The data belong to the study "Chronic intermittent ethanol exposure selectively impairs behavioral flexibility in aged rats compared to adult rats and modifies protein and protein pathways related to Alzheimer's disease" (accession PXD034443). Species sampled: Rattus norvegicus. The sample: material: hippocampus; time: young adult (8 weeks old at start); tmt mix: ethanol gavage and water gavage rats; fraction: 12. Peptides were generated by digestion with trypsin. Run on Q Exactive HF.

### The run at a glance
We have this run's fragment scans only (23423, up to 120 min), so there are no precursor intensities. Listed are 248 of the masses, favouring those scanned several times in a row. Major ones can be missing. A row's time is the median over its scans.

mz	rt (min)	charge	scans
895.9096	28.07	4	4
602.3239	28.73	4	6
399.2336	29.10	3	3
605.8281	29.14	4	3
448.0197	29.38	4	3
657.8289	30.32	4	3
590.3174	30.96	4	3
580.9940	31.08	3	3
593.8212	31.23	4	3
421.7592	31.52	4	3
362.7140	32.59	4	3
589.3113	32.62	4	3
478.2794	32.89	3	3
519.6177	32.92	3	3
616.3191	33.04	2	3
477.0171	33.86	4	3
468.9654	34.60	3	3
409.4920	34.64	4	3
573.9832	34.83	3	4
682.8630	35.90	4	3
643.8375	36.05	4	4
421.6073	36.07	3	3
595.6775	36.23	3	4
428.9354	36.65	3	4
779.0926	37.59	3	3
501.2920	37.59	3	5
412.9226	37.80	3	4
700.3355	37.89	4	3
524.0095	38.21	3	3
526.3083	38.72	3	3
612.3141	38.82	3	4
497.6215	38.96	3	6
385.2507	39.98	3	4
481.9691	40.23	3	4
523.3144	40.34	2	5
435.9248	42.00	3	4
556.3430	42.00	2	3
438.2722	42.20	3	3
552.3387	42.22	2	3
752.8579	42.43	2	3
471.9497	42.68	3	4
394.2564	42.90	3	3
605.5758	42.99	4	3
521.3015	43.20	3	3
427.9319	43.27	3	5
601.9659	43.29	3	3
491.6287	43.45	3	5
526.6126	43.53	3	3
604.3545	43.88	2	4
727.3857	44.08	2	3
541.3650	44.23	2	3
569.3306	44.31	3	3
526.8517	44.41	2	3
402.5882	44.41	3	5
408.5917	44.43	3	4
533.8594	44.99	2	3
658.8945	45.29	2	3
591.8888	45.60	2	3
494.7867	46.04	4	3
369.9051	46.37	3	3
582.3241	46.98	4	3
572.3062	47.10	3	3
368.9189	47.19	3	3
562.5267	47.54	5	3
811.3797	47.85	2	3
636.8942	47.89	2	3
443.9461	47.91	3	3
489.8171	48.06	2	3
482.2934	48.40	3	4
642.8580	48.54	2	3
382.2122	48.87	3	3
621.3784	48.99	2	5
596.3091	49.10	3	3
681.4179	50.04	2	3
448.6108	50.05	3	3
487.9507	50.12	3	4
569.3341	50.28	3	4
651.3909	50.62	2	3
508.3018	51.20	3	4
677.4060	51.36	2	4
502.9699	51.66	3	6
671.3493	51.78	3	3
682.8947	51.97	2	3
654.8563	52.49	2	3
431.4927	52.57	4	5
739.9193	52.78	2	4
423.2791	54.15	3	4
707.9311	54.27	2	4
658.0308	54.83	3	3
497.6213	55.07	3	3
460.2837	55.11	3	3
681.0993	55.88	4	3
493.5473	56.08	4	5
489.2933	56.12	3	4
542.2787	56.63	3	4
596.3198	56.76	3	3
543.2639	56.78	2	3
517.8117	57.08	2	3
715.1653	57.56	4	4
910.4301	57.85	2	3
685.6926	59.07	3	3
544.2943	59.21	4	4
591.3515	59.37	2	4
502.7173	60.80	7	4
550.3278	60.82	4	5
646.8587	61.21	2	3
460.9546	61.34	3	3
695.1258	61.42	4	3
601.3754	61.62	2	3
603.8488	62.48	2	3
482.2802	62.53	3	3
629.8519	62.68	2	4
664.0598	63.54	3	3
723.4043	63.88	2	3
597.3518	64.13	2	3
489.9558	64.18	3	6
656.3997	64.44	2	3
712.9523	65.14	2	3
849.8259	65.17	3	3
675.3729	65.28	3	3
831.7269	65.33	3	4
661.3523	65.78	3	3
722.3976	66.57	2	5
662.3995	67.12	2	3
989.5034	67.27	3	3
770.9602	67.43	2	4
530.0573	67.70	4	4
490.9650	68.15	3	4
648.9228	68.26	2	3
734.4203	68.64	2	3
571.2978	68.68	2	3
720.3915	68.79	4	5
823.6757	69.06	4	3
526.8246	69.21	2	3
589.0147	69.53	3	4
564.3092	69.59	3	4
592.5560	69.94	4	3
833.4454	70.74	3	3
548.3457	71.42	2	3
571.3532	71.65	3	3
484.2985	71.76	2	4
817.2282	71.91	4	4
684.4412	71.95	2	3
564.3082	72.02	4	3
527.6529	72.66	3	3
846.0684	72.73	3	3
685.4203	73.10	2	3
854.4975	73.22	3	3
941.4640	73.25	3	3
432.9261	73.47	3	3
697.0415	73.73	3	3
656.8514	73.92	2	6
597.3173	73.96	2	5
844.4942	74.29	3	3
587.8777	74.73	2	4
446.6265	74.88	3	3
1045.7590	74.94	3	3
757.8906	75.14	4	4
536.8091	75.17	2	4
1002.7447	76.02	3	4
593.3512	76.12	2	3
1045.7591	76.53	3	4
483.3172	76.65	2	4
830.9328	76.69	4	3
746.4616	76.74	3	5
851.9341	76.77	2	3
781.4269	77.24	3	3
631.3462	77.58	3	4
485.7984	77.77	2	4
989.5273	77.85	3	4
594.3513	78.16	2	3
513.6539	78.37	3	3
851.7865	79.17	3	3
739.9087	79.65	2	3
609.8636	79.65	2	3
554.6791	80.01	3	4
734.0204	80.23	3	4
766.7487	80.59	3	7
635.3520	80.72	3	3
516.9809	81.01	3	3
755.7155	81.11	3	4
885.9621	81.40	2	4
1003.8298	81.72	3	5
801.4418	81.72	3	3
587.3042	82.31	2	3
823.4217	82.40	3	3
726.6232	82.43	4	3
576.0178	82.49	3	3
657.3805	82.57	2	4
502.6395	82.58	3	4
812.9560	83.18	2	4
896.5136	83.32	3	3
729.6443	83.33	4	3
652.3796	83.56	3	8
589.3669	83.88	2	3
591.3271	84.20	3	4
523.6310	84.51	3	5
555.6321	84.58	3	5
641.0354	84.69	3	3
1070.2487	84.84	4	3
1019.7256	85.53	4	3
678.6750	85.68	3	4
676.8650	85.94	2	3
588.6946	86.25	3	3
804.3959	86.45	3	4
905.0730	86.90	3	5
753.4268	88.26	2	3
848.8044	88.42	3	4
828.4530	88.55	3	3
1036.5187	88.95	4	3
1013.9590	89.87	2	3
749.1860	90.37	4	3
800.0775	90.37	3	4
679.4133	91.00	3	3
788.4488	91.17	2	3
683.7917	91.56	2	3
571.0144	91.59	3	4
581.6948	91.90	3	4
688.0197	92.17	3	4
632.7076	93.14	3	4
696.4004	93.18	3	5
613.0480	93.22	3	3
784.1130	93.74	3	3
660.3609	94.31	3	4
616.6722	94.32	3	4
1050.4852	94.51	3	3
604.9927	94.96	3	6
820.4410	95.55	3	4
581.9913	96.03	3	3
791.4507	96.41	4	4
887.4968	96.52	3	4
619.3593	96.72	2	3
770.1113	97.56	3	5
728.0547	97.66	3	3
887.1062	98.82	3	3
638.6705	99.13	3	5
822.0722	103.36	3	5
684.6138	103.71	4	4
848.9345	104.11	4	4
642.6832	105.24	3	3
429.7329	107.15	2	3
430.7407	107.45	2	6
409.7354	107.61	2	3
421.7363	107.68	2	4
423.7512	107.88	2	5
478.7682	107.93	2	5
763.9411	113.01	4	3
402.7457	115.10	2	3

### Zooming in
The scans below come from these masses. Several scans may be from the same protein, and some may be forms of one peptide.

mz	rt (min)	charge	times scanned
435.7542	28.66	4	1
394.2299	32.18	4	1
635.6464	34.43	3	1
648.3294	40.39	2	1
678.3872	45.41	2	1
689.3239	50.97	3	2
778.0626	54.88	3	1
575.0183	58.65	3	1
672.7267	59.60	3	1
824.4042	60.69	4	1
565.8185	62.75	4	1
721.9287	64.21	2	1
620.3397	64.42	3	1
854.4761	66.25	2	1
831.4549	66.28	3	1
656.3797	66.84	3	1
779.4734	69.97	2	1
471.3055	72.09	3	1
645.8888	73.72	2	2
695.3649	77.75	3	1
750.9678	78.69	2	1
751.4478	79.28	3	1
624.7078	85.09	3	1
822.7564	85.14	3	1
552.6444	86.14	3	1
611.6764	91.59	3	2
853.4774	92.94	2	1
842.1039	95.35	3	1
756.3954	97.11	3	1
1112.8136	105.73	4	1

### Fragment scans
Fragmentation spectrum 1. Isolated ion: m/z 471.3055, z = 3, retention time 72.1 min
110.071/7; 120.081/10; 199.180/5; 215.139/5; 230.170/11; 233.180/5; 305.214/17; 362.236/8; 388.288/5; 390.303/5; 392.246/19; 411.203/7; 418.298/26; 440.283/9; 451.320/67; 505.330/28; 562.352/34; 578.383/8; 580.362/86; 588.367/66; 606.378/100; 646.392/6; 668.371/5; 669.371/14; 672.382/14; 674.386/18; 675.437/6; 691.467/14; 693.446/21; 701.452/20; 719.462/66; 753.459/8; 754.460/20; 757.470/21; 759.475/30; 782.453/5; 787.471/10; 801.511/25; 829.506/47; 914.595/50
Suggested sequence: (tmtpro)-SLTLIEK(tmtpro)
Estimated confidence: 0.95
Also possible: (tmtpro)-SLTLLEK(tmtpro) (confidence 0.05)
Leucine and isoleucine cannot be told apart here.
Peak assignments, assuming the first: {"451.320": "y1", "580.362": "y2", "693.446": "y3", "392.246": "b1", "505.330": "b2", "606.378": "b3", "719.462": "b4", "562.352": "y2-H2O", "675.437": "y3-H2O", "588.367": "b3-H2O", "701.452": "b4-H2O", "578.383": "a3", "691.467": "a4", "215.139": "internal LT", "305.214": "whole tag"}

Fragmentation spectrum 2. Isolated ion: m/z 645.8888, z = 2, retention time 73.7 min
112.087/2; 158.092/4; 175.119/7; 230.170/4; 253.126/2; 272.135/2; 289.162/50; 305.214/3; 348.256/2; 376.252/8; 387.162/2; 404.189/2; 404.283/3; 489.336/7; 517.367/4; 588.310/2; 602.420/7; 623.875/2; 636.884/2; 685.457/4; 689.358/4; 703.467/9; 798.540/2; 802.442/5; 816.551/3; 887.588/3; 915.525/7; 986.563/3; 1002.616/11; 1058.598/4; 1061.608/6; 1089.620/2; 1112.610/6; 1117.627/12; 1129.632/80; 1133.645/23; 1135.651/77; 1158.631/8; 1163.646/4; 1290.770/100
Suggested sequence: (tmtpro)-ALLTLADGGR
Estimated confidence: 0.99
Also possible: -
Peak assignments: {"175.119": "y1", "289.162": "y3", "404.189": "y4", "588.310": "y6", "689.358": "y7", "802.442": "y8", "915.525": "y9", "376.252": "b1", "489.336": "b2", "602.420": "b3", "703.467": "b4", "816.551": "b5", "887.588": "b6", "1002.616": "b7", "158.092": "y1-NH3", "272.135": "y3-NH3", "387.162": "y4-NH3", "685.457": "b4-H2O", "798.540": "b5-H2O", "348.256": "a1", "636.884": "p-H2O++", "1290.770": "p", "112.087": "imm. R-NH3", "305.214": "whole tag"}

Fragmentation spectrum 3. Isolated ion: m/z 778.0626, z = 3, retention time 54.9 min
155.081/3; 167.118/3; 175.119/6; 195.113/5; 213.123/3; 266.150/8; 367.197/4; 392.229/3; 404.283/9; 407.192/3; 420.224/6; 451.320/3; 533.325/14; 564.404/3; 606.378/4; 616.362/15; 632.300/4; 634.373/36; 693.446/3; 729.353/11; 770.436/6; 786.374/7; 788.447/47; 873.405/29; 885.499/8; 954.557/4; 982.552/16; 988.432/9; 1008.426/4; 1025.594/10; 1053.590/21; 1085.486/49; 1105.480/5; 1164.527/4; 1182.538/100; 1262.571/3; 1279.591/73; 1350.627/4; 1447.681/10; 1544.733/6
Suggested sequence: (tmtpro)-VETPGPPAPPPDSGPPASSDR
Estimated confidence: 0.99
Also possible: -
Peak assignments: {"175.119": "y1", "632.300": "y6", "729.353": "y7", "786.374": "y8", "873.405": "y9", "988.432": "y10", "1085.486": "y11", "1182.538": "y12", "1279.591": "y13", "1350.627": "y14", "1447.681": "y15", "1544.733": "y16", "404.283": "b1", "533.325": "b2", "634.373": "b3", "788.447": "b5", "885.499": "b6", "982.552": "b7", "1053.590": "b8", "1164.527": "y12-H2O", "1262.571": "y13-NH3", "616.362": "b3-H2O", "770.436": "b5-H2O", "606.378": "a3", "954.557": "a7", "1025.594": "a8", "155.081": "internal PG", "167.118": "internal PP-CO", "195.113": "internal PP", "266.150": "internal PPA", "407.192": "internal PPPD", "420.224": "internal PGPPA"}

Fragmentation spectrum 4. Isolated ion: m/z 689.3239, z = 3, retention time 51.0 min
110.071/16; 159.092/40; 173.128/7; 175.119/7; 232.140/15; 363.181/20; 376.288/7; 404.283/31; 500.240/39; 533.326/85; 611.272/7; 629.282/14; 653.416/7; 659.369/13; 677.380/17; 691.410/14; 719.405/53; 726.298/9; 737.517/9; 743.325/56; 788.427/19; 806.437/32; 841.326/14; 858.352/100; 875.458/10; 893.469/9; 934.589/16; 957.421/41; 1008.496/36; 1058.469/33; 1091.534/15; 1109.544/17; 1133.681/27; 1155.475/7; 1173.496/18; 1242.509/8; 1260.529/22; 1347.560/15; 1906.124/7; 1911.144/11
Suggested sequence: (tmtpro)-VEWSSDTVDNEHMGR
Estimated confidence: 0.99
Also possible: -
Peak assignments: {"175.119": "y1", "232.140": "y2", "363.181": "y3", "500.240": "y4", "629.282": "y5", "743.325": "y6", "858.352": "y7", "957.421": "y8", "1058.469": "y9", "1173.496": "y10", "1260.529": "y11", "1347.560": "y12", "404.283": "b1", "533.326": "b2", "719.405": "b3", "806.437": "b4", "893.469": "b5", "1008.496": "b6", "1109.544": "b7", "611.272": "y5-H2O", "726.298": "y6-NH3", "841.326": "y7-NH3", "1155.475": "y10-H2O", "1242.509": "y11-H2O", "788.427": "b4-H2O", "875.458": "b5-H2O", "1091.534": "b7-H2O", "376.288": "a1", "691.410": "a3", "110.071": "imm. H", "159.092": "imm. W"}

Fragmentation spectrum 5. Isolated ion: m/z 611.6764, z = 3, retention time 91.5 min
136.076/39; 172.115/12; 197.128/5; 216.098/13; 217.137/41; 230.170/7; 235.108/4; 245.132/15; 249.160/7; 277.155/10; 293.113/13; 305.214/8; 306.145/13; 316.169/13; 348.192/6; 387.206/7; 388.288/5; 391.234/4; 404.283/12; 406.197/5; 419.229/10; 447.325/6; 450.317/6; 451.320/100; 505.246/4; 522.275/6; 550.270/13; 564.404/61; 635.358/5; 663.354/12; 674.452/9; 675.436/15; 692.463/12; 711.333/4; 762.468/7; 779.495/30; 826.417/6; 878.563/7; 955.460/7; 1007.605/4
Suggested sequence: MLAAYLYEVSQLK(tmtpro)
Estimated confidence: 0.99
Also possible: -
Peak assignments: {"451.320": "y1", "564.404": "y2", "692.463": "y3", "779.495": "y4", "878.563": "y5", "1007.605": "y6", "245.132": "b2", "316.169": "b3", "387.206": "b4", "550.270": "b5", "663.354": "b6", "826.417": "b7", "955.460": "b8", "674.452": "y3-H2O", "675.436": "y3-NH3", "762.468": "y4-NH3", "217.137": "a2", "522.275": "a5", "635.358": "a6", "216.098": "internal SQ", "235.108": "internal AY", "249.160": "internal YL-CO", "277.155": "internal YL", "293.113": "internal YE", "306.145": "internal AAY", "348.192": "internal AYL", "406.197": "internal LYE", "419.229": "internal LAAY", "136.076": "imm. Y", "305.214": "whole tag"}

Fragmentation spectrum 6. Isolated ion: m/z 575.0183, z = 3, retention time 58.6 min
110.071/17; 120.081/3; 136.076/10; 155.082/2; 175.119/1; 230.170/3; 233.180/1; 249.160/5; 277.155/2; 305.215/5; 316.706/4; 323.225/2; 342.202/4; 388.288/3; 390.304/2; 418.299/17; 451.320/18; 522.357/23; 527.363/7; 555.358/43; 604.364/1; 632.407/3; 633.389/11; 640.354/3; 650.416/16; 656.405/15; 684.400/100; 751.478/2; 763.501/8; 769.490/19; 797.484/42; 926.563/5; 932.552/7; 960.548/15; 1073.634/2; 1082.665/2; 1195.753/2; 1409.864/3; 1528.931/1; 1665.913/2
Suggested sequence: (tmtpro)-LHEIYIQAK(tmtpro)
Estimated confidence: 0.99
Also possible: -
Peak assignments: {"451.320": "y1", "522.357": "y2", "650.416": "y3", "763.501": "y4", "926.563": "y5", "418.299": "b1", "555.358": "b2", "684.400": "b3", "797.484": "b4", "960.548": "b5", "1073.634": "b6", "632.407": "y3-H2O", "633.389": "y3-NH3", "390.304": "a1", "527.363": "a2", "656.405": "a3", "769.490": "a4", "932.552": "a5", "249.160": "internal IY-CO", "277.155": "internal IY", "110.071": "imm. H", "136.076": "imm. Y", "305.215": "whole tag"}

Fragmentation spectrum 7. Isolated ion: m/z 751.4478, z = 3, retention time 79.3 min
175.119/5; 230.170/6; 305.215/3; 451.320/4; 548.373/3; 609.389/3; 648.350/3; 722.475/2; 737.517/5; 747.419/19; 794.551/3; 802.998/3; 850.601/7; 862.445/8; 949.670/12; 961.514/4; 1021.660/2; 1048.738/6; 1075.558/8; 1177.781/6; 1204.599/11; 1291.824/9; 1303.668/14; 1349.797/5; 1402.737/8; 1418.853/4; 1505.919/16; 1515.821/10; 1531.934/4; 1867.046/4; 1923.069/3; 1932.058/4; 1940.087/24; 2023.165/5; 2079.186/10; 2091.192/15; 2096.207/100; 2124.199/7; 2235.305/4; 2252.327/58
Suggested sequence: (tmtpro)-K(tmtpro)LVVENVDVLTQMR
Estimated confidence: 0.99
Also possible: -
Peak assignments: {"175.119": "y1", "648.350": "y5", "747.419": "y6", "862.445": "y7", "961.514": "y8", "1075.558": "y9", "1204.599": "y10", "1303.668": "y11", "1402.737": "y12", "1515.821": "y13", "737.517": "b1", "850.601": "b2", "949.670": "b3", "1048.738": "b4", "1177.781": "b5", "1291.824": "b6", "1505.919": "b8", "802.998": "b9++", "2252.327": "p", "305.215": "whole tag"}

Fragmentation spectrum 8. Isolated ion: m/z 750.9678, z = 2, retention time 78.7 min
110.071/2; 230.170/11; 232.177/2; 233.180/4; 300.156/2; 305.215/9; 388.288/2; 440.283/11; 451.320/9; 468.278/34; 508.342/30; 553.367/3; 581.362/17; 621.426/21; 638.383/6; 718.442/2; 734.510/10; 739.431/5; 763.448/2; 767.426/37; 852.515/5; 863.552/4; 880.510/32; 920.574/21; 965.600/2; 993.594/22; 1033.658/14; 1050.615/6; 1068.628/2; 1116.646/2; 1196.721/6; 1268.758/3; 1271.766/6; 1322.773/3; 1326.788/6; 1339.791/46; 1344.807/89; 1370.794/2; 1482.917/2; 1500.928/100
Suggested sequence: (tmtpro)-DFVTIVAK(tmtpro)
Estimated confidence: 0.40
Also possible: (tmtpro)-DFVTVIAK(tmtpro) (confidence 0.05)
These differ by one swap of neighbours.
Peak assignments, assuming the first: {"451.320": "y1", "621.426": "y3", "734.510": "y4", "767.426": "b4", "880.510": "b5", "1050.615": "b7", "638.383": "a3", "739.431": "a4", "852.515": "a5", "1500.928": "p", "305.215": "whole tag"}

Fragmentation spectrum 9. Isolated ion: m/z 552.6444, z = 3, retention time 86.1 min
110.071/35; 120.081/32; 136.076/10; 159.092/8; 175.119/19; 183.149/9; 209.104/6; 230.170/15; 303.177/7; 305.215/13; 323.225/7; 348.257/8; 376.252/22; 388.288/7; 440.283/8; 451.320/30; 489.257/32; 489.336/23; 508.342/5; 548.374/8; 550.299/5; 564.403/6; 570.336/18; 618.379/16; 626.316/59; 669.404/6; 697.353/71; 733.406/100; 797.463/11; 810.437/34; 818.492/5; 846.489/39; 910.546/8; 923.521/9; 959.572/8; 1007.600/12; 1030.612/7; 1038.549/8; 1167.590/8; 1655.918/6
Suggested sequence: (tmtpro)-ALEDLLAHWQR
Estimated confidence: 0.99
Also possible: -
Peak assignments: {"175.119": "y1", "303.177": "y2", "489.257": "y3", "626.316": "y4", "697.353": "y5", "810.437": "y6", "923.521": "y7", "1038.549": "y8", "1167.590": "y9", "376.252": "b1", "489.336": "b2", "618.379": "b3", "733.406": "b4", "846.489": "b5", "959.572": "b6", "1030.612": "b7", "348.257": "a1", "818.492": "a5", "1655.918": "p", "209.104": "internal AH", "110.071": "imm. H", "159.092": "imm. W", "305.215": "whole tag"}

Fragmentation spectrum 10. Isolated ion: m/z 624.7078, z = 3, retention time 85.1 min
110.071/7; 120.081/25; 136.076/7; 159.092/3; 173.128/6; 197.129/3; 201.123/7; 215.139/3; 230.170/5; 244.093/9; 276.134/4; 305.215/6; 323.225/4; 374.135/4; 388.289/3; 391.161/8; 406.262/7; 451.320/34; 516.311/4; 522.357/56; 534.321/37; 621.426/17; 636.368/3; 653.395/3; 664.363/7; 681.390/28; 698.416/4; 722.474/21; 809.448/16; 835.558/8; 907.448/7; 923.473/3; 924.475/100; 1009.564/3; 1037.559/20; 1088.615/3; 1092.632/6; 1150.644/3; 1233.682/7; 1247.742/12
Suggested sequence: (tmtpro)-TQFQDILTVAK(tmtpro)
Estimated confidence: 0.99
Also possible: -
Peak assignments: {"451.320": "y1", "522.357": "y2", "621.426": "y3", "722.474": "y4", "835.558": "y5", "406.262": "b1", "534.321": "b2", "681.390": "b3", "809.448": "b4", "924.475": "b5", "1037.559": "b6", "1150.644": "b7", "516.311": "b2-H2O", "664.363": "b3-NH3", "907.448": "b5-NH3", "1233.682": "b8-H2O", "653.395": "a3", "1009.564": "a6", "173.128": "internal TV-CO", "197.129": "internal LT-H2O", "201.123": "internal TV", "215.139": "internal LT", "244.093": "internal QD", "276.134": "internal QF", "391.161": "internal FQD", "120.081": "imm. F", "305.215": "whole tag"}

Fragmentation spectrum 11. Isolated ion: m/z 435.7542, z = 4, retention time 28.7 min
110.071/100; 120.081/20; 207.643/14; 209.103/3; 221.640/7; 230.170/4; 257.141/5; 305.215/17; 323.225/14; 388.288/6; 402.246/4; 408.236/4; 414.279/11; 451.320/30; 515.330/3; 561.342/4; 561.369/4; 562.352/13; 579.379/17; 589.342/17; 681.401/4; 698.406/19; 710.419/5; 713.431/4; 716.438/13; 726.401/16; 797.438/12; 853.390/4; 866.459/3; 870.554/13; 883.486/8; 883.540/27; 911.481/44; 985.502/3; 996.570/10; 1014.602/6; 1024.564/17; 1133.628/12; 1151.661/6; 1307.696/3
Suggested sequence: (tmtpro)-HFHANLHQK(tmtpro)
Estimated confidence: 0.99
Also possible: -
Peak assignments: {"451.320": "y1", "579.379": "y2", "716.438": "y3", "1014.602": "y6", "1151.661": "y7", "221.640": "b1++", "589.342": "b2", "726.401": "b3", "797.438": "b4", "911.481": "b5", "1024.564": "b6", "561.369": "y2-H2O", "562.352": "y2-NH3", "414.279": "a1", "561.342": "a2", "698.406": "a3", "883.486": "a5", "996.570": "a6", "209.103": "internal HA", "110.071": "imm. H", "120.081": "imm. F", "305.215": "whole tag"}

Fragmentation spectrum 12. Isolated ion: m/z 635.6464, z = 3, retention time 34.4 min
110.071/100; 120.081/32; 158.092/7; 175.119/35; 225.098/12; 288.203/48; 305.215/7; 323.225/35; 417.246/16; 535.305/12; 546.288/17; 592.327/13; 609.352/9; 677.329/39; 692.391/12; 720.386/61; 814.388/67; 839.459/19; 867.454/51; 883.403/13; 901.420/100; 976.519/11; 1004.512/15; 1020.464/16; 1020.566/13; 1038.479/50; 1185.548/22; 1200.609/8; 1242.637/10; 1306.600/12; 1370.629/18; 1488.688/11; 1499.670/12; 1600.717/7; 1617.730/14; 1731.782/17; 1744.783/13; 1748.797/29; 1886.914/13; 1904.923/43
Suggested sequence: (tmtpro)-TEGQFHSHMEELR
Estimated confidence: 0.99
Also possible: -
Peak assignments: {"175.119": "y1", "288.203": "y2", "417.246": "y3", "546.288": "y4", "677.329": "y5", "814.388": "y6", "901.420": "y7", "1038.479": "y8", "1185.548": "y9", "1370.629": "y11", "1499.670": "y12", "535.305": "b2", "592.327": "b3", "720.386": "b4", "867.454": "b5", "1004.512": "b6", "1488.688": "b10", "1617.730": "b11", "158.092": "y1-NH3", "883.403": "y7-H2O", "1020.464": "y8-H2O", "1600.717": "b11-NH3", "692.391": "a4", "839.459": "a5", "976.519": "a6", "1904.923": "p", "225.098": "internal HS", "110.071": "imm. H", "120.081": "imm. F", "305.215": "whole tag"}

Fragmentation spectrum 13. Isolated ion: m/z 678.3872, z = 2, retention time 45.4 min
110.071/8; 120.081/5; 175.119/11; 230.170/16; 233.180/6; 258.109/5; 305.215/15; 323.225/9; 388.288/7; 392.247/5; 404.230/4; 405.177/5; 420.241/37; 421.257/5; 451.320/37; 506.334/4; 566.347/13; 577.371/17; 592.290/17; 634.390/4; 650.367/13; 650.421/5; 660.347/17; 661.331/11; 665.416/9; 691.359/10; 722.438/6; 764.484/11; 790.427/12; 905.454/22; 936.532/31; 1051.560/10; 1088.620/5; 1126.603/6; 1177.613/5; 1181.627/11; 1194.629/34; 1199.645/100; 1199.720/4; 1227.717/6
Suggested sequence: no confident match

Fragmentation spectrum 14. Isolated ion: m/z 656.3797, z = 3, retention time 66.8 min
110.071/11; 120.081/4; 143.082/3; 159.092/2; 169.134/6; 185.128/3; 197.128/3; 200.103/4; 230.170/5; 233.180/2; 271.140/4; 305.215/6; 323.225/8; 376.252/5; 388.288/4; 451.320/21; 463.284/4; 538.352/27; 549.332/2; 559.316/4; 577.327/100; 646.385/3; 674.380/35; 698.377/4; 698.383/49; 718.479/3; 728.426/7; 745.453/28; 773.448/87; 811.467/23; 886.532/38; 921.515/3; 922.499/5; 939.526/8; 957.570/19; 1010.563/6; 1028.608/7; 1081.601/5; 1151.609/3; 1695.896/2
Suggested sequence: (tmtpro)-ASNPVIAAQLC(cam)SK(tmtpro)
Estimated confidence: 0.99
Also possible: -
Peak assignments: {"451.320": "y1", "538.352": "y2", "698.383": "y3", "811.467": "y4", "939.526": "y5", "1010.563": "y6", "1081.601": "y7", "376.252": "b1", "463.284": "b2", "577.327": "b3", "674.380": "b4", "773.448": "b5", "886.532": "b6", "957.570": "b7", "1028.608": "b8", "921.515": "y5-H2O", "922.499": "y5-NH3", "559.316": "b3-H2O", "549.332": "a3", "646.385": "a4", "745.453": "a5", "143.082": "internal AA", "169.134": "internal PV-CO", "185.128": "internal IA", "197.128": "internal PV", "200.103": "internal AQ", "271.140": "internal AAQ", "305.215": "whole tag"}

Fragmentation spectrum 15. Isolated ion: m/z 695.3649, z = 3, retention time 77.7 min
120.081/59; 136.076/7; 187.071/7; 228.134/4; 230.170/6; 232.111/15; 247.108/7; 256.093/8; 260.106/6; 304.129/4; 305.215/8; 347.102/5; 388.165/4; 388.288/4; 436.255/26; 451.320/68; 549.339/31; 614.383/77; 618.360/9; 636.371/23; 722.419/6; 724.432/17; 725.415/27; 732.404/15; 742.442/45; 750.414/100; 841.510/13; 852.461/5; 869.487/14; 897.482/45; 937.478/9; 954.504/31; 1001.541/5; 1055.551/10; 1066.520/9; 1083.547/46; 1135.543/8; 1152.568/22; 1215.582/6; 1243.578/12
Suggested sequence: (tmtpro)-MLSNFGEC(cam)VQYK(tmtpro)
Estimated confidence: 0.99
Also possible: -
Peak assignments: {"451.320": "y1", "614.383": "y2", "742.442": "y3", "841.510": "y4", "1001.541": "y5", "436.255": "b1", "549.339": "b2", "636.371": "b3", "750.414": "b4", "897.482": "b5", "954.504": "b6", "1083.547": "b7", "1243.578": "b8", "724.432": "y3-H2O", "725.415": "y3-NH3", "618.360": "b3-H2O", "732.404": "b4-H2O", "937.478": "b6-NH3", "1066.520": "b7-NH3", "722.419": "a4", "869.487": "a5", "1055.551": "a7", "1215.582": "a8", "187.071": "internal GE", "228.134": "internal VQ", "232.111": "internal C(cam)V-CO", "260.106": "internal C(cam)V", "347.102": "internal GEC(cam)", "388.165": "internal C(cam)VQ", "120.081": "imm. F", "136.076": "imm. Y", "305.215": "whole tag"}

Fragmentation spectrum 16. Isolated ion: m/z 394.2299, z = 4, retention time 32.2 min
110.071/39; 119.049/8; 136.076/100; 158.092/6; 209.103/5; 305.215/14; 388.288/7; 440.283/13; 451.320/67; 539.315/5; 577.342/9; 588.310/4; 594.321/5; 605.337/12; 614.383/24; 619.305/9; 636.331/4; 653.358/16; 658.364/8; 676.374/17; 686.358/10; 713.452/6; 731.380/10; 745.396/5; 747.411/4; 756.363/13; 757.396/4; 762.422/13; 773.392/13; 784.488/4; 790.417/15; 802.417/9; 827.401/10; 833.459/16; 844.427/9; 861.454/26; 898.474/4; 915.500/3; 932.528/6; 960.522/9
Suggested sequence: (tmtpro)-NAYHAVYK(tmtpro)
Estimated confidence: 0.99
Also possible: -
Peak assignments: {"451.320": "y1", "614.383": "y2", "713.452": "y3", "784.488": "y4", "653.358": "b3", "790.417": "b4", "861.454": "b5", "960.522": "b6", "636.331": "b3-NH3", "773.392": "b4-NH3", "844.427": "b5-NH3", "762.422": "a4", "833.459": "a5", "932.528": "a6", "209.103": "internal HA", "110.071": "imm. H", "136.076": "imm. Y", "305.215": "whole tag"}

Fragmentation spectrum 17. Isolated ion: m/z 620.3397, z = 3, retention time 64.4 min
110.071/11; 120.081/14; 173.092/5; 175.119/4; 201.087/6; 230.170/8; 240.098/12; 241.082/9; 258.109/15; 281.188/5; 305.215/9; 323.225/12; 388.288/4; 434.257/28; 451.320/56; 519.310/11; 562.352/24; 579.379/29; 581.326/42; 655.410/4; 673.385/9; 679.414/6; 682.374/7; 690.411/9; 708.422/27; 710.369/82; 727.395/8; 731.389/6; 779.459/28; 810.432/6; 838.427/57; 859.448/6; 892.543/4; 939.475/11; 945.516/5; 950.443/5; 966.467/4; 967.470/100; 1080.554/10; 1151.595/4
Suggested sequence: (tmtpro)-EFEQELAEQK(tmtpro)
Estimated confidence: 0.99
Also possible: -
Peak assignments: {"451.320": "y1", "579.379": "y2", "708.422": "y3", "779.459": "y4", "892.543": "y5", "434.257": "b1", "581.326": "b2", "710.369": "b3", "838.427": "b4", "967.470": "b5", "1080.554": "b6", "1151.595": "b7", "562.352": "y2-NH3", "690.411": "y3-H2O", "950.443": "b5-NH3", "682.374": "a3", "810.432": "a4", "939.475": "a5", "173.092": "internal AE-CO", "201.087": "internal AE", "240.098": "internal EQ-H2O", "258.109": "internal EQ", "120.081": "imm. F", "305.215": "whole tag"}

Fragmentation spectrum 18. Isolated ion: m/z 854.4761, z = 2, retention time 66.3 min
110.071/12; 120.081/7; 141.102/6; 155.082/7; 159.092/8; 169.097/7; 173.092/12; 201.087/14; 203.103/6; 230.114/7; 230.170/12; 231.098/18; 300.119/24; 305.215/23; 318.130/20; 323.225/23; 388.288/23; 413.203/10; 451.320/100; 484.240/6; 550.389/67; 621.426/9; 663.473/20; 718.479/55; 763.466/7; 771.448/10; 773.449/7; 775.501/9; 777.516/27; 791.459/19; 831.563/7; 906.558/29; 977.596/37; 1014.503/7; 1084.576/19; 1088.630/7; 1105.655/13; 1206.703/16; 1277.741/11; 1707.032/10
Suggested sequence: TESIATQAENLVK(tmtpro)
Estimated confidence: 0.99
Also possible: -
Peak assignments: {"451.320": "y1", "550.389": "y2", "663.473": "y3", "777.516": "y4", "906.558": "y5", "977.596": "y6", "1105.655": "y7", "1206.703": "y8", "1277.741": "y9", "231.098": "b2", "318.130": "b3", "1088.630": "y7-NH3", "300.119": "b3-H2O", "413.203": "b4-H2O", "484.240": "b5-H2O", "203.103": "a2", "155.082": "internal AT-H2O", "173.092": "internal AT", "201.087": "internal AE", "230.114": "internal TQ", "305.215": "whole tag"}

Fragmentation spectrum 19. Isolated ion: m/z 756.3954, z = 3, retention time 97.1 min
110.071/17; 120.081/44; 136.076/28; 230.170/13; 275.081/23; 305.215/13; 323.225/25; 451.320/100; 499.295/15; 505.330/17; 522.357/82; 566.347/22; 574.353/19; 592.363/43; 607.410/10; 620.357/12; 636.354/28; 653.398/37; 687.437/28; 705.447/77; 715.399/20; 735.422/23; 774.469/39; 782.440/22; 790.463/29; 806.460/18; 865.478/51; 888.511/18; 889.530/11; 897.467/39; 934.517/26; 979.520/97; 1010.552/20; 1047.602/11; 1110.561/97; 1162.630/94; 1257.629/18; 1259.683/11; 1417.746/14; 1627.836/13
Suggested sequence: (tmtpro)-SLSLC(cam)NMFLDEMAK(tmtpro)
Estimated confidence: 0.99
Also possible: -
Peak assignments: {"451.320": "y1", "522.357": "y2", "653.398": "y3", "782.440": "y4", "897.467": "y5", "1010.552": "y6", "505.330": "b2", "592.363": "b3", "705.447": "b4", "865.478": "b5", "979.520": "b6", "1110.561": "b7", "1257.629": "b8", "574.353": "b3-H2O", "687.437": "b4-H2O", "275.081": "internal C(cam)N", "120.081": "imm. F", "305.215": "whole tag"}

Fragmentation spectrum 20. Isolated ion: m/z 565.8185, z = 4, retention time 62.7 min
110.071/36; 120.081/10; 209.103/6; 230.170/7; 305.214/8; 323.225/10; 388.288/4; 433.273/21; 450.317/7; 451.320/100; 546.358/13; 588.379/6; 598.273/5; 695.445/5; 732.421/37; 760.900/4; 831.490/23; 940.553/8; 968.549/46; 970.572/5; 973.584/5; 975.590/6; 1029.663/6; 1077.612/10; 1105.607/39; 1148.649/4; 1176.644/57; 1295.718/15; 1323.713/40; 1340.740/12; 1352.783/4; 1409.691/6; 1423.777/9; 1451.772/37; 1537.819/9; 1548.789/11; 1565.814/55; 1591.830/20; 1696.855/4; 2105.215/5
Suggested sequence: (tmtpro)-QIADVHHAFQNMIK(tmtpro)
Estimated confidence: 0.99
Also possible: -
Peak assignments: {"451.320": "y1", "695.445": "y3", "433.273": "b1", "546.358": "b2", "732.421": "b4", "831.490": "b5", "968.549": "b6", "1105.607": "b7", "1176.644": "b8", "1323.713": "b9", "1451.772": "b10", "1565.814": "b11", "1696.855": "b12", "1548.789": "b11-NH3", "940.553": "a6", "1077.612": "a7", "1148.649": "a8", "1295.718": "a9", "1423.777": "a10", "1537.819": "a11", "209.103": "internal HA", "110.071": "imm. H", "120.081": "imm. F", "305.214": "whole tag"}

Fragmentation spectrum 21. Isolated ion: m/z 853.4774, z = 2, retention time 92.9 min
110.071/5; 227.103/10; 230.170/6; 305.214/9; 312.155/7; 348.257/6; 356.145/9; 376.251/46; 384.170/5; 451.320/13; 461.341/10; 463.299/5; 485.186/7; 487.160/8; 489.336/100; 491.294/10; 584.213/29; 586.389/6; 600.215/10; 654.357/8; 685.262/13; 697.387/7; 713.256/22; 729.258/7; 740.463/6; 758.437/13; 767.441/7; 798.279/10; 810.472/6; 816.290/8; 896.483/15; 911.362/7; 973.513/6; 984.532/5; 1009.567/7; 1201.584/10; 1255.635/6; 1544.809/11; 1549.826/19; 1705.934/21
Suggested sequence: (tmtpro)-WYLEIMDK(tmtpro)
Estimated confidence: 0.99
Also possible: -
Peak assignments: {"451.320": "y1", "697.387": "y3", "810.472": "y4", "491.294": "b1", "654.357": "b2", "767.441": "b3", "896.483": "b4", "1009.567": "b5", "1255.635": "b7", "463.299": "a1", "305.214": "whole tag"}

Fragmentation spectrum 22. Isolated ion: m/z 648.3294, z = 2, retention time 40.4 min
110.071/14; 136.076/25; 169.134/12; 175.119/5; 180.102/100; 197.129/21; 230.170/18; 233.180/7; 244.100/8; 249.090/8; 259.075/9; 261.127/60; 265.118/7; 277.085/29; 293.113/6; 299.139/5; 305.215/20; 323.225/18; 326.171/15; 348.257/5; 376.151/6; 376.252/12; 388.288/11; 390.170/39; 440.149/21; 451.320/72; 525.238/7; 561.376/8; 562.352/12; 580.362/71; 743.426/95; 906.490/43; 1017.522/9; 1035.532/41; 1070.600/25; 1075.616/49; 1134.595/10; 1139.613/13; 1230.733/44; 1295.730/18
Suggested sequence: IM(ox)EYYEK(tmtpro)
Estimated confidence: 0.99
Also possible: -
Peak assignments: {"451.320": "y1", "580.362": "y2", "743.426": "y3", "906.490": "y4", "1035.532": "y5", "261.127": "b2", "390.170": "b3", "562.352": "y2-H2O", "1017.522": "y5-H2O", "197.129": "b2-CH4SO", "326.171": "b3-CH4SO", "249.090": "internal M(ox)E-CO", "259.075": "internal M(ox)E-H2O", "265.118": "internal EY-CO", "277.085": "internal M(ox)E", "293.113": "internal EY", "440.149": "internal M(ox)EY", "136.076": "imm. Y", "305.215": "whole tag"}

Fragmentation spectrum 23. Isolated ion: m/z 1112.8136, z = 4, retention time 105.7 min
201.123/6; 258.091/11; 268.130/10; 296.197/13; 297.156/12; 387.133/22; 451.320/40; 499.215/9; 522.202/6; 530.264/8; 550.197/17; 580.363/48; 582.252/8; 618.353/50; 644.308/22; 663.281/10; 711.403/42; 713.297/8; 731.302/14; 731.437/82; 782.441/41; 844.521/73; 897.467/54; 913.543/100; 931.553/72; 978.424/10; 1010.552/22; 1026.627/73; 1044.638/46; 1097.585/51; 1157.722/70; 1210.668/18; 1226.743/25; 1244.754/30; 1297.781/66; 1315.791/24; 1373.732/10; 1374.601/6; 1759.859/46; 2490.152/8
Suggested sequence: (tmtpro)-NAQLLSLISAPSTMLNPAQSDTMPC(cam)EYLSLDAMEK(tmtpro)
Estimated confidence: 0.99
Also possible: -
Peak assignments: {"451.320": "y1", "580.363": "y2", "711.403": "y3", "782.441": "y4", "897.467": "y5", "1010.552": "y6", "1097.585": "y7", "1210.668": "y8", "1373.732": "y9", "1759.859": "y12", "2490.152": "y19", "618.353": "b3", "731.437": "b4", "844.521": "b5", "931.553": "b6", "1044.638": "b7", "1157.722": "b8", "1244.754": "b9", "1315.791": "b10", "913.543": "b6-H2O", "1026.627": "b7-H2O", "1226.743": "b9-H2O", "1297.781": "b10-H2O", "201.123": "internal LS", "258.091": "internal PC(cam)", "297.156": "internal PAQ", "387.133": "internal PC(cam)E", "499.215": "internal PAQSD", "530.264": "internal PSTML", "550.197": "internal PC(cam)EY", "644.308": "internal PSTMLN", "663.281": "internal PC(cam)EYL"}

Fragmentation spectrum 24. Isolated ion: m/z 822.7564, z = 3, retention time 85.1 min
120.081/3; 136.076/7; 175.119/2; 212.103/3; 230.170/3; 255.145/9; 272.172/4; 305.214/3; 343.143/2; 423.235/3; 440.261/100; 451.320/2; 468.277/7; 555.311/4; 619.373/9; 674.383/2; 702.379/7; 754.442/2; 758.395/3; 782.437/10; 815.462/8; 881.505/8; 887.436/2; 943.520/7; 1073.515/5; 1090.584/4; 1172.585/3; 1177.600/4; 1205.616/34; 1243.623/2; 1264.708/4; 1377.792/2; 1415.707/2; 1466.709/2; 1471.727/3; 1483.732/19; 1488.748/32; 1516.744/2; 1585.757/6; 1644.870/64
Suggested sequence: (tmtpro)-SINYVPNMAVWEHTFTPR
Estimated confidence: 0.99
Also possible: -
Peak assignments: {"175.119": "y1", "272.172": "y2", "758.395": "y6", "887.436": "y7", "1073.515": "y8", "1172.585": "y9", "1243.623": "y10", "1585.757": "y13", "619.373": "b3", "782.437": "b4", "881.505": "b5", "255.145": "y2-NH3", "754.442": "a4", "343.143": "internal PNM", "120.081": "imm. F", "136.076": "imm. Y", "305.214": "whole tag"}

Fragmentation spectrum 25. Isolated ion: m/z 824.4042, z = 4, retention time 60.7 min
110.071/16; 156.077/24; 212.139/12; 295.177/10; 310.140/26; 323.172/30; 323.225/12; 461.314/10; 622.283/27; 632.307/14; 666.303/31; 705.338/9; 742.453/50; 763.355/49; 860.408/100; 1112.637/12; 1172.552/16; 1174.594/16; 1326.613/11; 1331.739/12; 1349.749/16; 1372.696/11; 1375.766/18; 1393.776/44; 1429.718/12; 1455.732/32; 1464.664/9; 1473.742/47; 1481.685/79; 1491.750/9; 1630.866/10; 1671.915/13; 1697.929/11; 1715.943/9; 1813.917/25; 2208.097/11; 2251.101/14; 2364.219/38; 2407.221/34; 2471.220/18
Suggested sequence: (tmtpro)-RPTT(ph)PGPTPTTPPQPPDPSQPPPGPMQH
Estimated confidence: 0.50
Also possible: (tmtpro)-RPT(ph)TPGPTPTTPPQPPDPSQPPPGPMQH (confidence 0.15); (tmtpro)-RPTTPGPT(ph)PTTPPQPPDPSQPPPGPMQH (confidence 0.10); (tmtpro)-RPTTPGPTPT(ph)TPPQPPDPSQPPPGPMQH (confidence 0.05)
The doubt is over which residue is modified.
Peak assignments, assuming the first: {"156.077": "y1", "666.303": "y6", "763.355": "y7", "860.408": "y8", "1172.552": "y11", "1481.685": "y14", "461.314": "b1", "1491.750": "b11", "1813.917": "b14", "1464.664": "y14-NH3", "742.453": "b4-H3PO4", "1174.594": "b8-H2O", "1372.696": "b10-H2O", "1393.776": "b11-H3PO4", "1473.742": "b11-H2O", "1715.943": "b14-H3PO4", "310.140": "internal PPD", "323.172": "internal PPQ", "622.283": "internal PPDPSQ", "632.307": "internal PPQPPD", "110.071": "imm. H"}

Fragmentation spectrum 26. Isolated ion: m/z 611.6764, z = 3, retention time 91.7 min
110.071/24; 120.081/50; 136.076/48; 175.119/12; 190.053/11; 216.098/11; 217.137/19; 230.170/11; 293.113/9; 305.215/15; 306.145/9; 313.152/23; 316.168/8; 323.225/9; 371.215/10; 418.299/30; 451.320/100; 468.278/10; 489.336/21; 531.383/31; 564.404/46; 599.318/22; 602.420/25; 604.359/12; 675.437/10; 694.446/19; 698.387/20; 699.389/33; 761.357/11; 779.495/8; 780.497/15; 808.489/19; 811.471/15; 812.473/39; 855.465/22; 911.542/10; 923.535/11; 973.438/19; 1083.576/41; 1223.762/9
The same precursor as scan 5 and at about the same time. Shared peaks include that scan's b3, y1, y2 and y4.
Suggested sequence: MLAAYLYEVSQLK(tmtpro)
Estimated confidence: 0.85
Also possible: -
Peak assignments: {"451.320": "y1", "564.404": "y2", "779.495": "y4", "316.168": "b3", "675.437": "y3-NH3", "217.137": "a2", "306.145": "internal AAY", "136.076": "imm. Y", "305.215": "whole tag"}

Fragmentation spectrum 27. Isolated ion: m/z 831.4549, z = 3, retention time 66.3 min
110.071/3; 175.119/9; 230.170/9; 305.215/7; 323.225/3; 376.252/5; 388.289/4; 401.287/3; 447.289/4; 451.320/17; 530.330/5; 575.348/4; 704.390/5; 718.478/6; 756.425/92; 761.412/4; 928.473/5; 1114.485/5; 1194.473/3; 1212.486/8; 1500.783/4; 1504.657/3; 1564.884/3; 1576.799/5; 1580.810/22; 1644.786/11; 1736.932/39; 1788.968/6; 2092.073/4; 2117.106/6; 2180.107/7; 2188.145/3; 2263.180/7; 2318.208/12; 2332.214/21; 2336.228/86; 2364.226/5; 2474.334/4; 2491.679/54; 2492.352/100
Suggested sequence: (tmtpro)-AAQEGLEEK(tmtpro)GDPEELLR
Estimated confidence: 0.99
Also possible: -
Peak assignments: {"175.119": "y1", "401.287": "y3", "530.330": "y4", "756.425": "y6", "928.473": "y8", "1788.968": "y13", "2117.106": "y16", "376.252": "b1", "447.289": "b2", "575.348": "b3", "704.390": "b4", "761.412": "b5", "1564.884": "b9", "1736.932": "b11", "2092.073": "b14", "2188.145": "b15-NH3", "2492.352": "p", "305.215": "whole tag"}

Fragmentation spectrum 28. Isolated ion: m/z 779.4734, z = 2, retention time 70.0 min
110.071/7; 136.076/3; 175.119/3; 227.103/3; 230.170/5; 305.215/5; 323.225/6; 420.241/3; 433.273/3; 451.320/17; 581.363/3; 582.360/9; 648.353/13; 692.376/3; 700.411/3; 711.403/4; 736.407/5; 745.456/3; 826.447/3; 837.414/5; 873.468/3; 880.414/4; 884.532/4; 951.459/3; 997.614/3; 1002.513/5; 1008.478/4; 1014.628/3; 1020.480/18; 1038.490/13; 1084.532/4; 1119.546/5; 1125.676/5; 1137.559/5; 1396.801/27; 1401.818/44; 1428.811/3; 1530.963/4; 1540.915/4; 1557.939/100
Suggested sequence: (tmtpro)-QQLALGVLQQR
Estimated confidence: 0.90
Also possible: -
Peak assignments: {"175.119": "y1", "700.411": "y6", "884.532": "y8", "997.614": "y9", "1125.676": "y10", "433.273": "b1", "745.456": "b4", "1014.628": "b7", "1557.939": "p", "305.215": "whole tag"}

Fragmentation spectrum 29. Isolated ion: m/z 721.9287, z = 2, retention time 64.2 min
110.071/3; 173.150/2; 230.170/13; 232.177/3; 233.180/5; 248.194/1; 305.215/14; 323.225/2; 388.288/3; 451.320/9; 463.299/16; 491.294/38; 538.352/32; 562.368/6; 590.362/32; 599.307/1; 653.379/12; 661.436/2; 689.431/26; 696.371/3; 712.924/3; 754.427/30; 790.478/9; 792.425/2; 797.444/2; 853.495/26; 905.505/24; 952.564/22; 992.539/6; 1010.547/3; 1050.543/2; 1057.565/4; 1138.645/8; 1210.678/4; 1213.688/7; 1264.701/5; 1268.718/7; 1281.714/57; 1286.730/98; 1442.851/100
Suggested sequence: (tmtpro)-WVVTDSK(tmtpro)
Estimated confidence: 0.99
Also possible: -
Peak assignments: {"451.320": "y1", "538.352": "y2", "653.379": "y3", "754.427": "y4", "853.495": "y5", "952.564": "y6", "491.294": "b1", "590.362": "b2", "689.431": "b3", "790.478": "b4", "905.505": "b5", "992.539": "b6", "463.299": "a1", "562.368": "a2", "661.436": "a3", "712.924": "p-H2O++", "1442.851": "p", "305.215": "whole tag"}

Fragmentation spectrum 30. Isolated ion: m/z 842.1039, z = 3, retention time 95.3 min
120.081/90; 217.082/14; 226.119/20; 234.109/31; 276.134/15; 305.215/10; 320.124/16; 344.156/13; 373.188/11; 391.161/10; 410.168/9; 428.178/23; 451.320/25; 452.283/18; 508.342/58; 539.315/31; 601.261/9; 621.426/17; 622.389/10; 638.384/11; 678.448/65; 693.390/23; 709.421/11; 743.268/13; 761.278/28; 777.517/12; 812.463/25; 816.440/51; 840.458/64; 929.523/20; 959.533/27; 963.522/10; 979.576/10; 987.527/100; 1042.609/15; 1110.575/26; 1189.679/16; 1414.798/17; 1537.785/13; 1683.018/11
Suggested sequence: (tmtpro)-FSPGFFPGTGDMSDVGLGK(tmtpro)
Estimated confidence: 0.99
Also possible: -
Peak assignments: {"451.320": "y1", "508.342": "y2", "621.426": "y3", "678.448": "y4", "777.517": "y5", "979.576": "y7", "1537.785": "y13", "452.283": "b1", "539.315": "b2", "693.390": "b4", "840.458": "b5", "987.527": "b6", "812.463": "a5", "959.533": "a6", "428.178": "internal PGTGD", "120.081": "imm. F", "305.215": "whole tag"}
Likely co-fragmented peptide: (tmtpro)-LGYAGNTEPQFIIPSC(cam)IAIR (3+, m/z 842.12): b3 638.384, b4 709.421, y7 816.440, y8 929.523, y9 1042.609, b8 1110.575, y10 1189.679, y12 1414.798

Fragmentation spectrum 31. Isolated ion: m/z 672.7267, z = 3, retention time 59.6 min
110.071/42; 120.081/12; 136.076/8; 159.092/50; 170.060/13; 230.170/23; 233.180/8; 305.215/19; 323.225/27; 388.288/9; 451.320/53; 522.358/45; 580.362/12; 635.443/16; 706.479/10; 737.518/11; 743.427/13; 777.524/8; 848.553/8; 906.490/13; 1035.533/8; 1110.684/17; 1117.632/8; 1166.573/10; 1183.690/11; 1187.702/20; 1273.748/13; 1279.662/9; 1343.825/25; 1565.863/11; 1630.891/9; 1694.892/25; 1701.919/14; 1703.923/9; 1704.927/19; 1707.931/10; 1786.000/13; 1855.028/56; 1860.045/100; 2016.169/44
Relative to scan 22, the neutral mass is about 720.51 Da heavier. Shared peaks include that scan's y1, y2, y3, y4 and y5. Moved by the same mass: scan 22's b3 to 1110.684 (b4 here).
Suggested sequence: (tmtpro)-K(tmtpro)IMEYYEK(tmtpro)
Estimated confidence: 0.99
Also possible: -
Peak assignments: {"451.320": "y1", "580.362": "y2", "743.427": "y3", "906.490": "y4", "1035.533": "y5", "1166.573": "y6", "1279.662": "y7", "737.518": "b1", "1110.684": "b4", "1273.748": "b5", "1565.863": "b7", "2016.169": "p", "136.076": "imm. Y", "305.215": "whole tag"}

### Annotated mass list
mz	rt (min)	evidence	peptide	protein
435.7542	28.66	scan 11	(tmtpro)-HFHANLHQK(tmtpro)	Syne1
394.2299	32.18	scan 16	(tmtpro)-NAYHAVYK(tmtpro)	Nckap1
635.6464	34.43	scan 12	(tmtpro)-TEGQFHSHMEELR	Syne1
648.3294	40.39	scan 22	IM(ox)EYYEK(tmtpro)	Atp6v1e1
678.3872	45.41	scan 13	not assigned	-
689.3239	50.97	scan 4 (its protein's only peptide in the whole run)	(tmtpro)-VEWSSDTVDNEHMGR	Ppp1r11 (rests on one peptide)
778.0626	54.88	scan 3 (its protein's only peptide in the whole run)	(tmtpro)-VETPGPPAPPPDSGPPASSDR	Shf (rests on one peptide)
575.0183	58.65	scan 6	(tmtpro)-LHEIYIQAK(tmtpro)	Pcdhgc3
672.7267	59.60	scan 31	(tmtpro)-K(tmtpro)IMEYYEK(tmtpro)	Atp6v1e1
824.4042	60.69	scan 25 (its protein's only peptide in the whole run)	(tmtpro)-RPTT(ph)PGPTPTTPPQPPDPSQPPPGPMQH (only a guess)	Ppp1r11, if the peptide is right (rests on one peptide)
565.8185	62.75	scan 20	(tmtpro)-QIADVHHAFQNMIK(tmtpro)	Syne1
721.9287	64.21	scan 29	(tmtpro)-WVVTDSK(tmtpro)	Dip2b
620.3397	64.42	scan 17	(tmtpro)-EFEQELAEQK(tmtpro)	Syne1
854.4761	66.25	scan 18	TESIATQAENLVK(tmtpro)	Syne1
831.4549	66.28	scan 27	(tmtpro)-AAQEGLEEK(tmtpro)GDPEELLR	Syne1
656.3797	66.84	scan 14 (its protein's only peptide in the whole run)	(tmtpro)-ASNPVIAAQLC(cam)SK(tmtpro)	Epb41l4b (rests on one peptide)
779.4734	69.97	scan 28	(tmtpro)-QQLALGVLQQR	Syne1
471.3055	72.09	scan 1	(tmtpro)-SLTLIEK(tmtpro)	a variant or close relative of Syne1
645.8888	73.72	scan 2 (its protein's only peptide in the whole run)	(tmtpro)-ALLTLADGGR	Anxa3 (rests on one peptide)
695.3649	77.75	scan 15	(tmtpro)-MLSNFGEC(cam)VQYK(tmtpro)	Syne1
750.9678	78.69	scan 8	(tmtpro)-DFVTIVAK(tmtpro) (only a guess)	-
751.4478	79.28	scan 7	(tmtpro)-K(tmtpro)LVVENVDVLTQMR	Nckap1
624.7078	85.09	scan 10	(tmtpro)-TQFQDILTVAK(tmtpro)	Syne1
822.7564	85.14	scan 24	(tmtpro)-SINYVPNMAVWEHTFTPR	Nckap1
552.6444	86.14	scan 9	(tmtpro)-ALEDLLAHWQR	Syne1
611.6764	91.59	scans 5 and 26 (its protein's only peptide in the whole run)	MLAAYLYEVSQLK(tmtpro)	Cndp2 (rests on one peptide)
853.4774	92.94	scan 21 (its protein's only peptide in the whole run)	(tmtpro)-WYLEIMDK(tmtpro)	Zfp512 (rests on one peptide)
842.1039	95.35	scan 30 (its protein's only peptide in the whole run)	(tmtpro)-FSPGFFPGTGDMSDVGLGK(tmtpro)	Hdac8 (rests on one peptide)
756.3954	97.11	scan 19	(tmtpro)-SLSLC(cam)NMFLDEMAK(tmtpro)	Nckap1
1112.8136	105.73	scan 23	(tmtpro)-NAQLLSLISAPSTMLNPAQSDTMPC(cam)EYLSLDAMEK(tmtpro)	Nckap1

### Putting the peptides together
- Scans 1, 9, 10, 11, 12, 15, 17, 18, 20, 27 and 28: 11 peptides of Spectrin repeat containing nuclear envelope protein 1 (Syne1, A0ABK0LEP2) or of its close relatives.
- Scans 7, 16, 19, 23 and 24: 5 peptides of Nck-associated protein 1 (Nckap1, P55161). These scans cover residues 226-260, 595-608, 688-705, 868-881 and 1114-1121 of its 1128 residues.
- Scans 22 and 31: 2 peptides of V-type proton ATPase subunit E 1 (Atp6v1e1, Q6PCU2). These scans cover residues 52-59 of its 226 residues.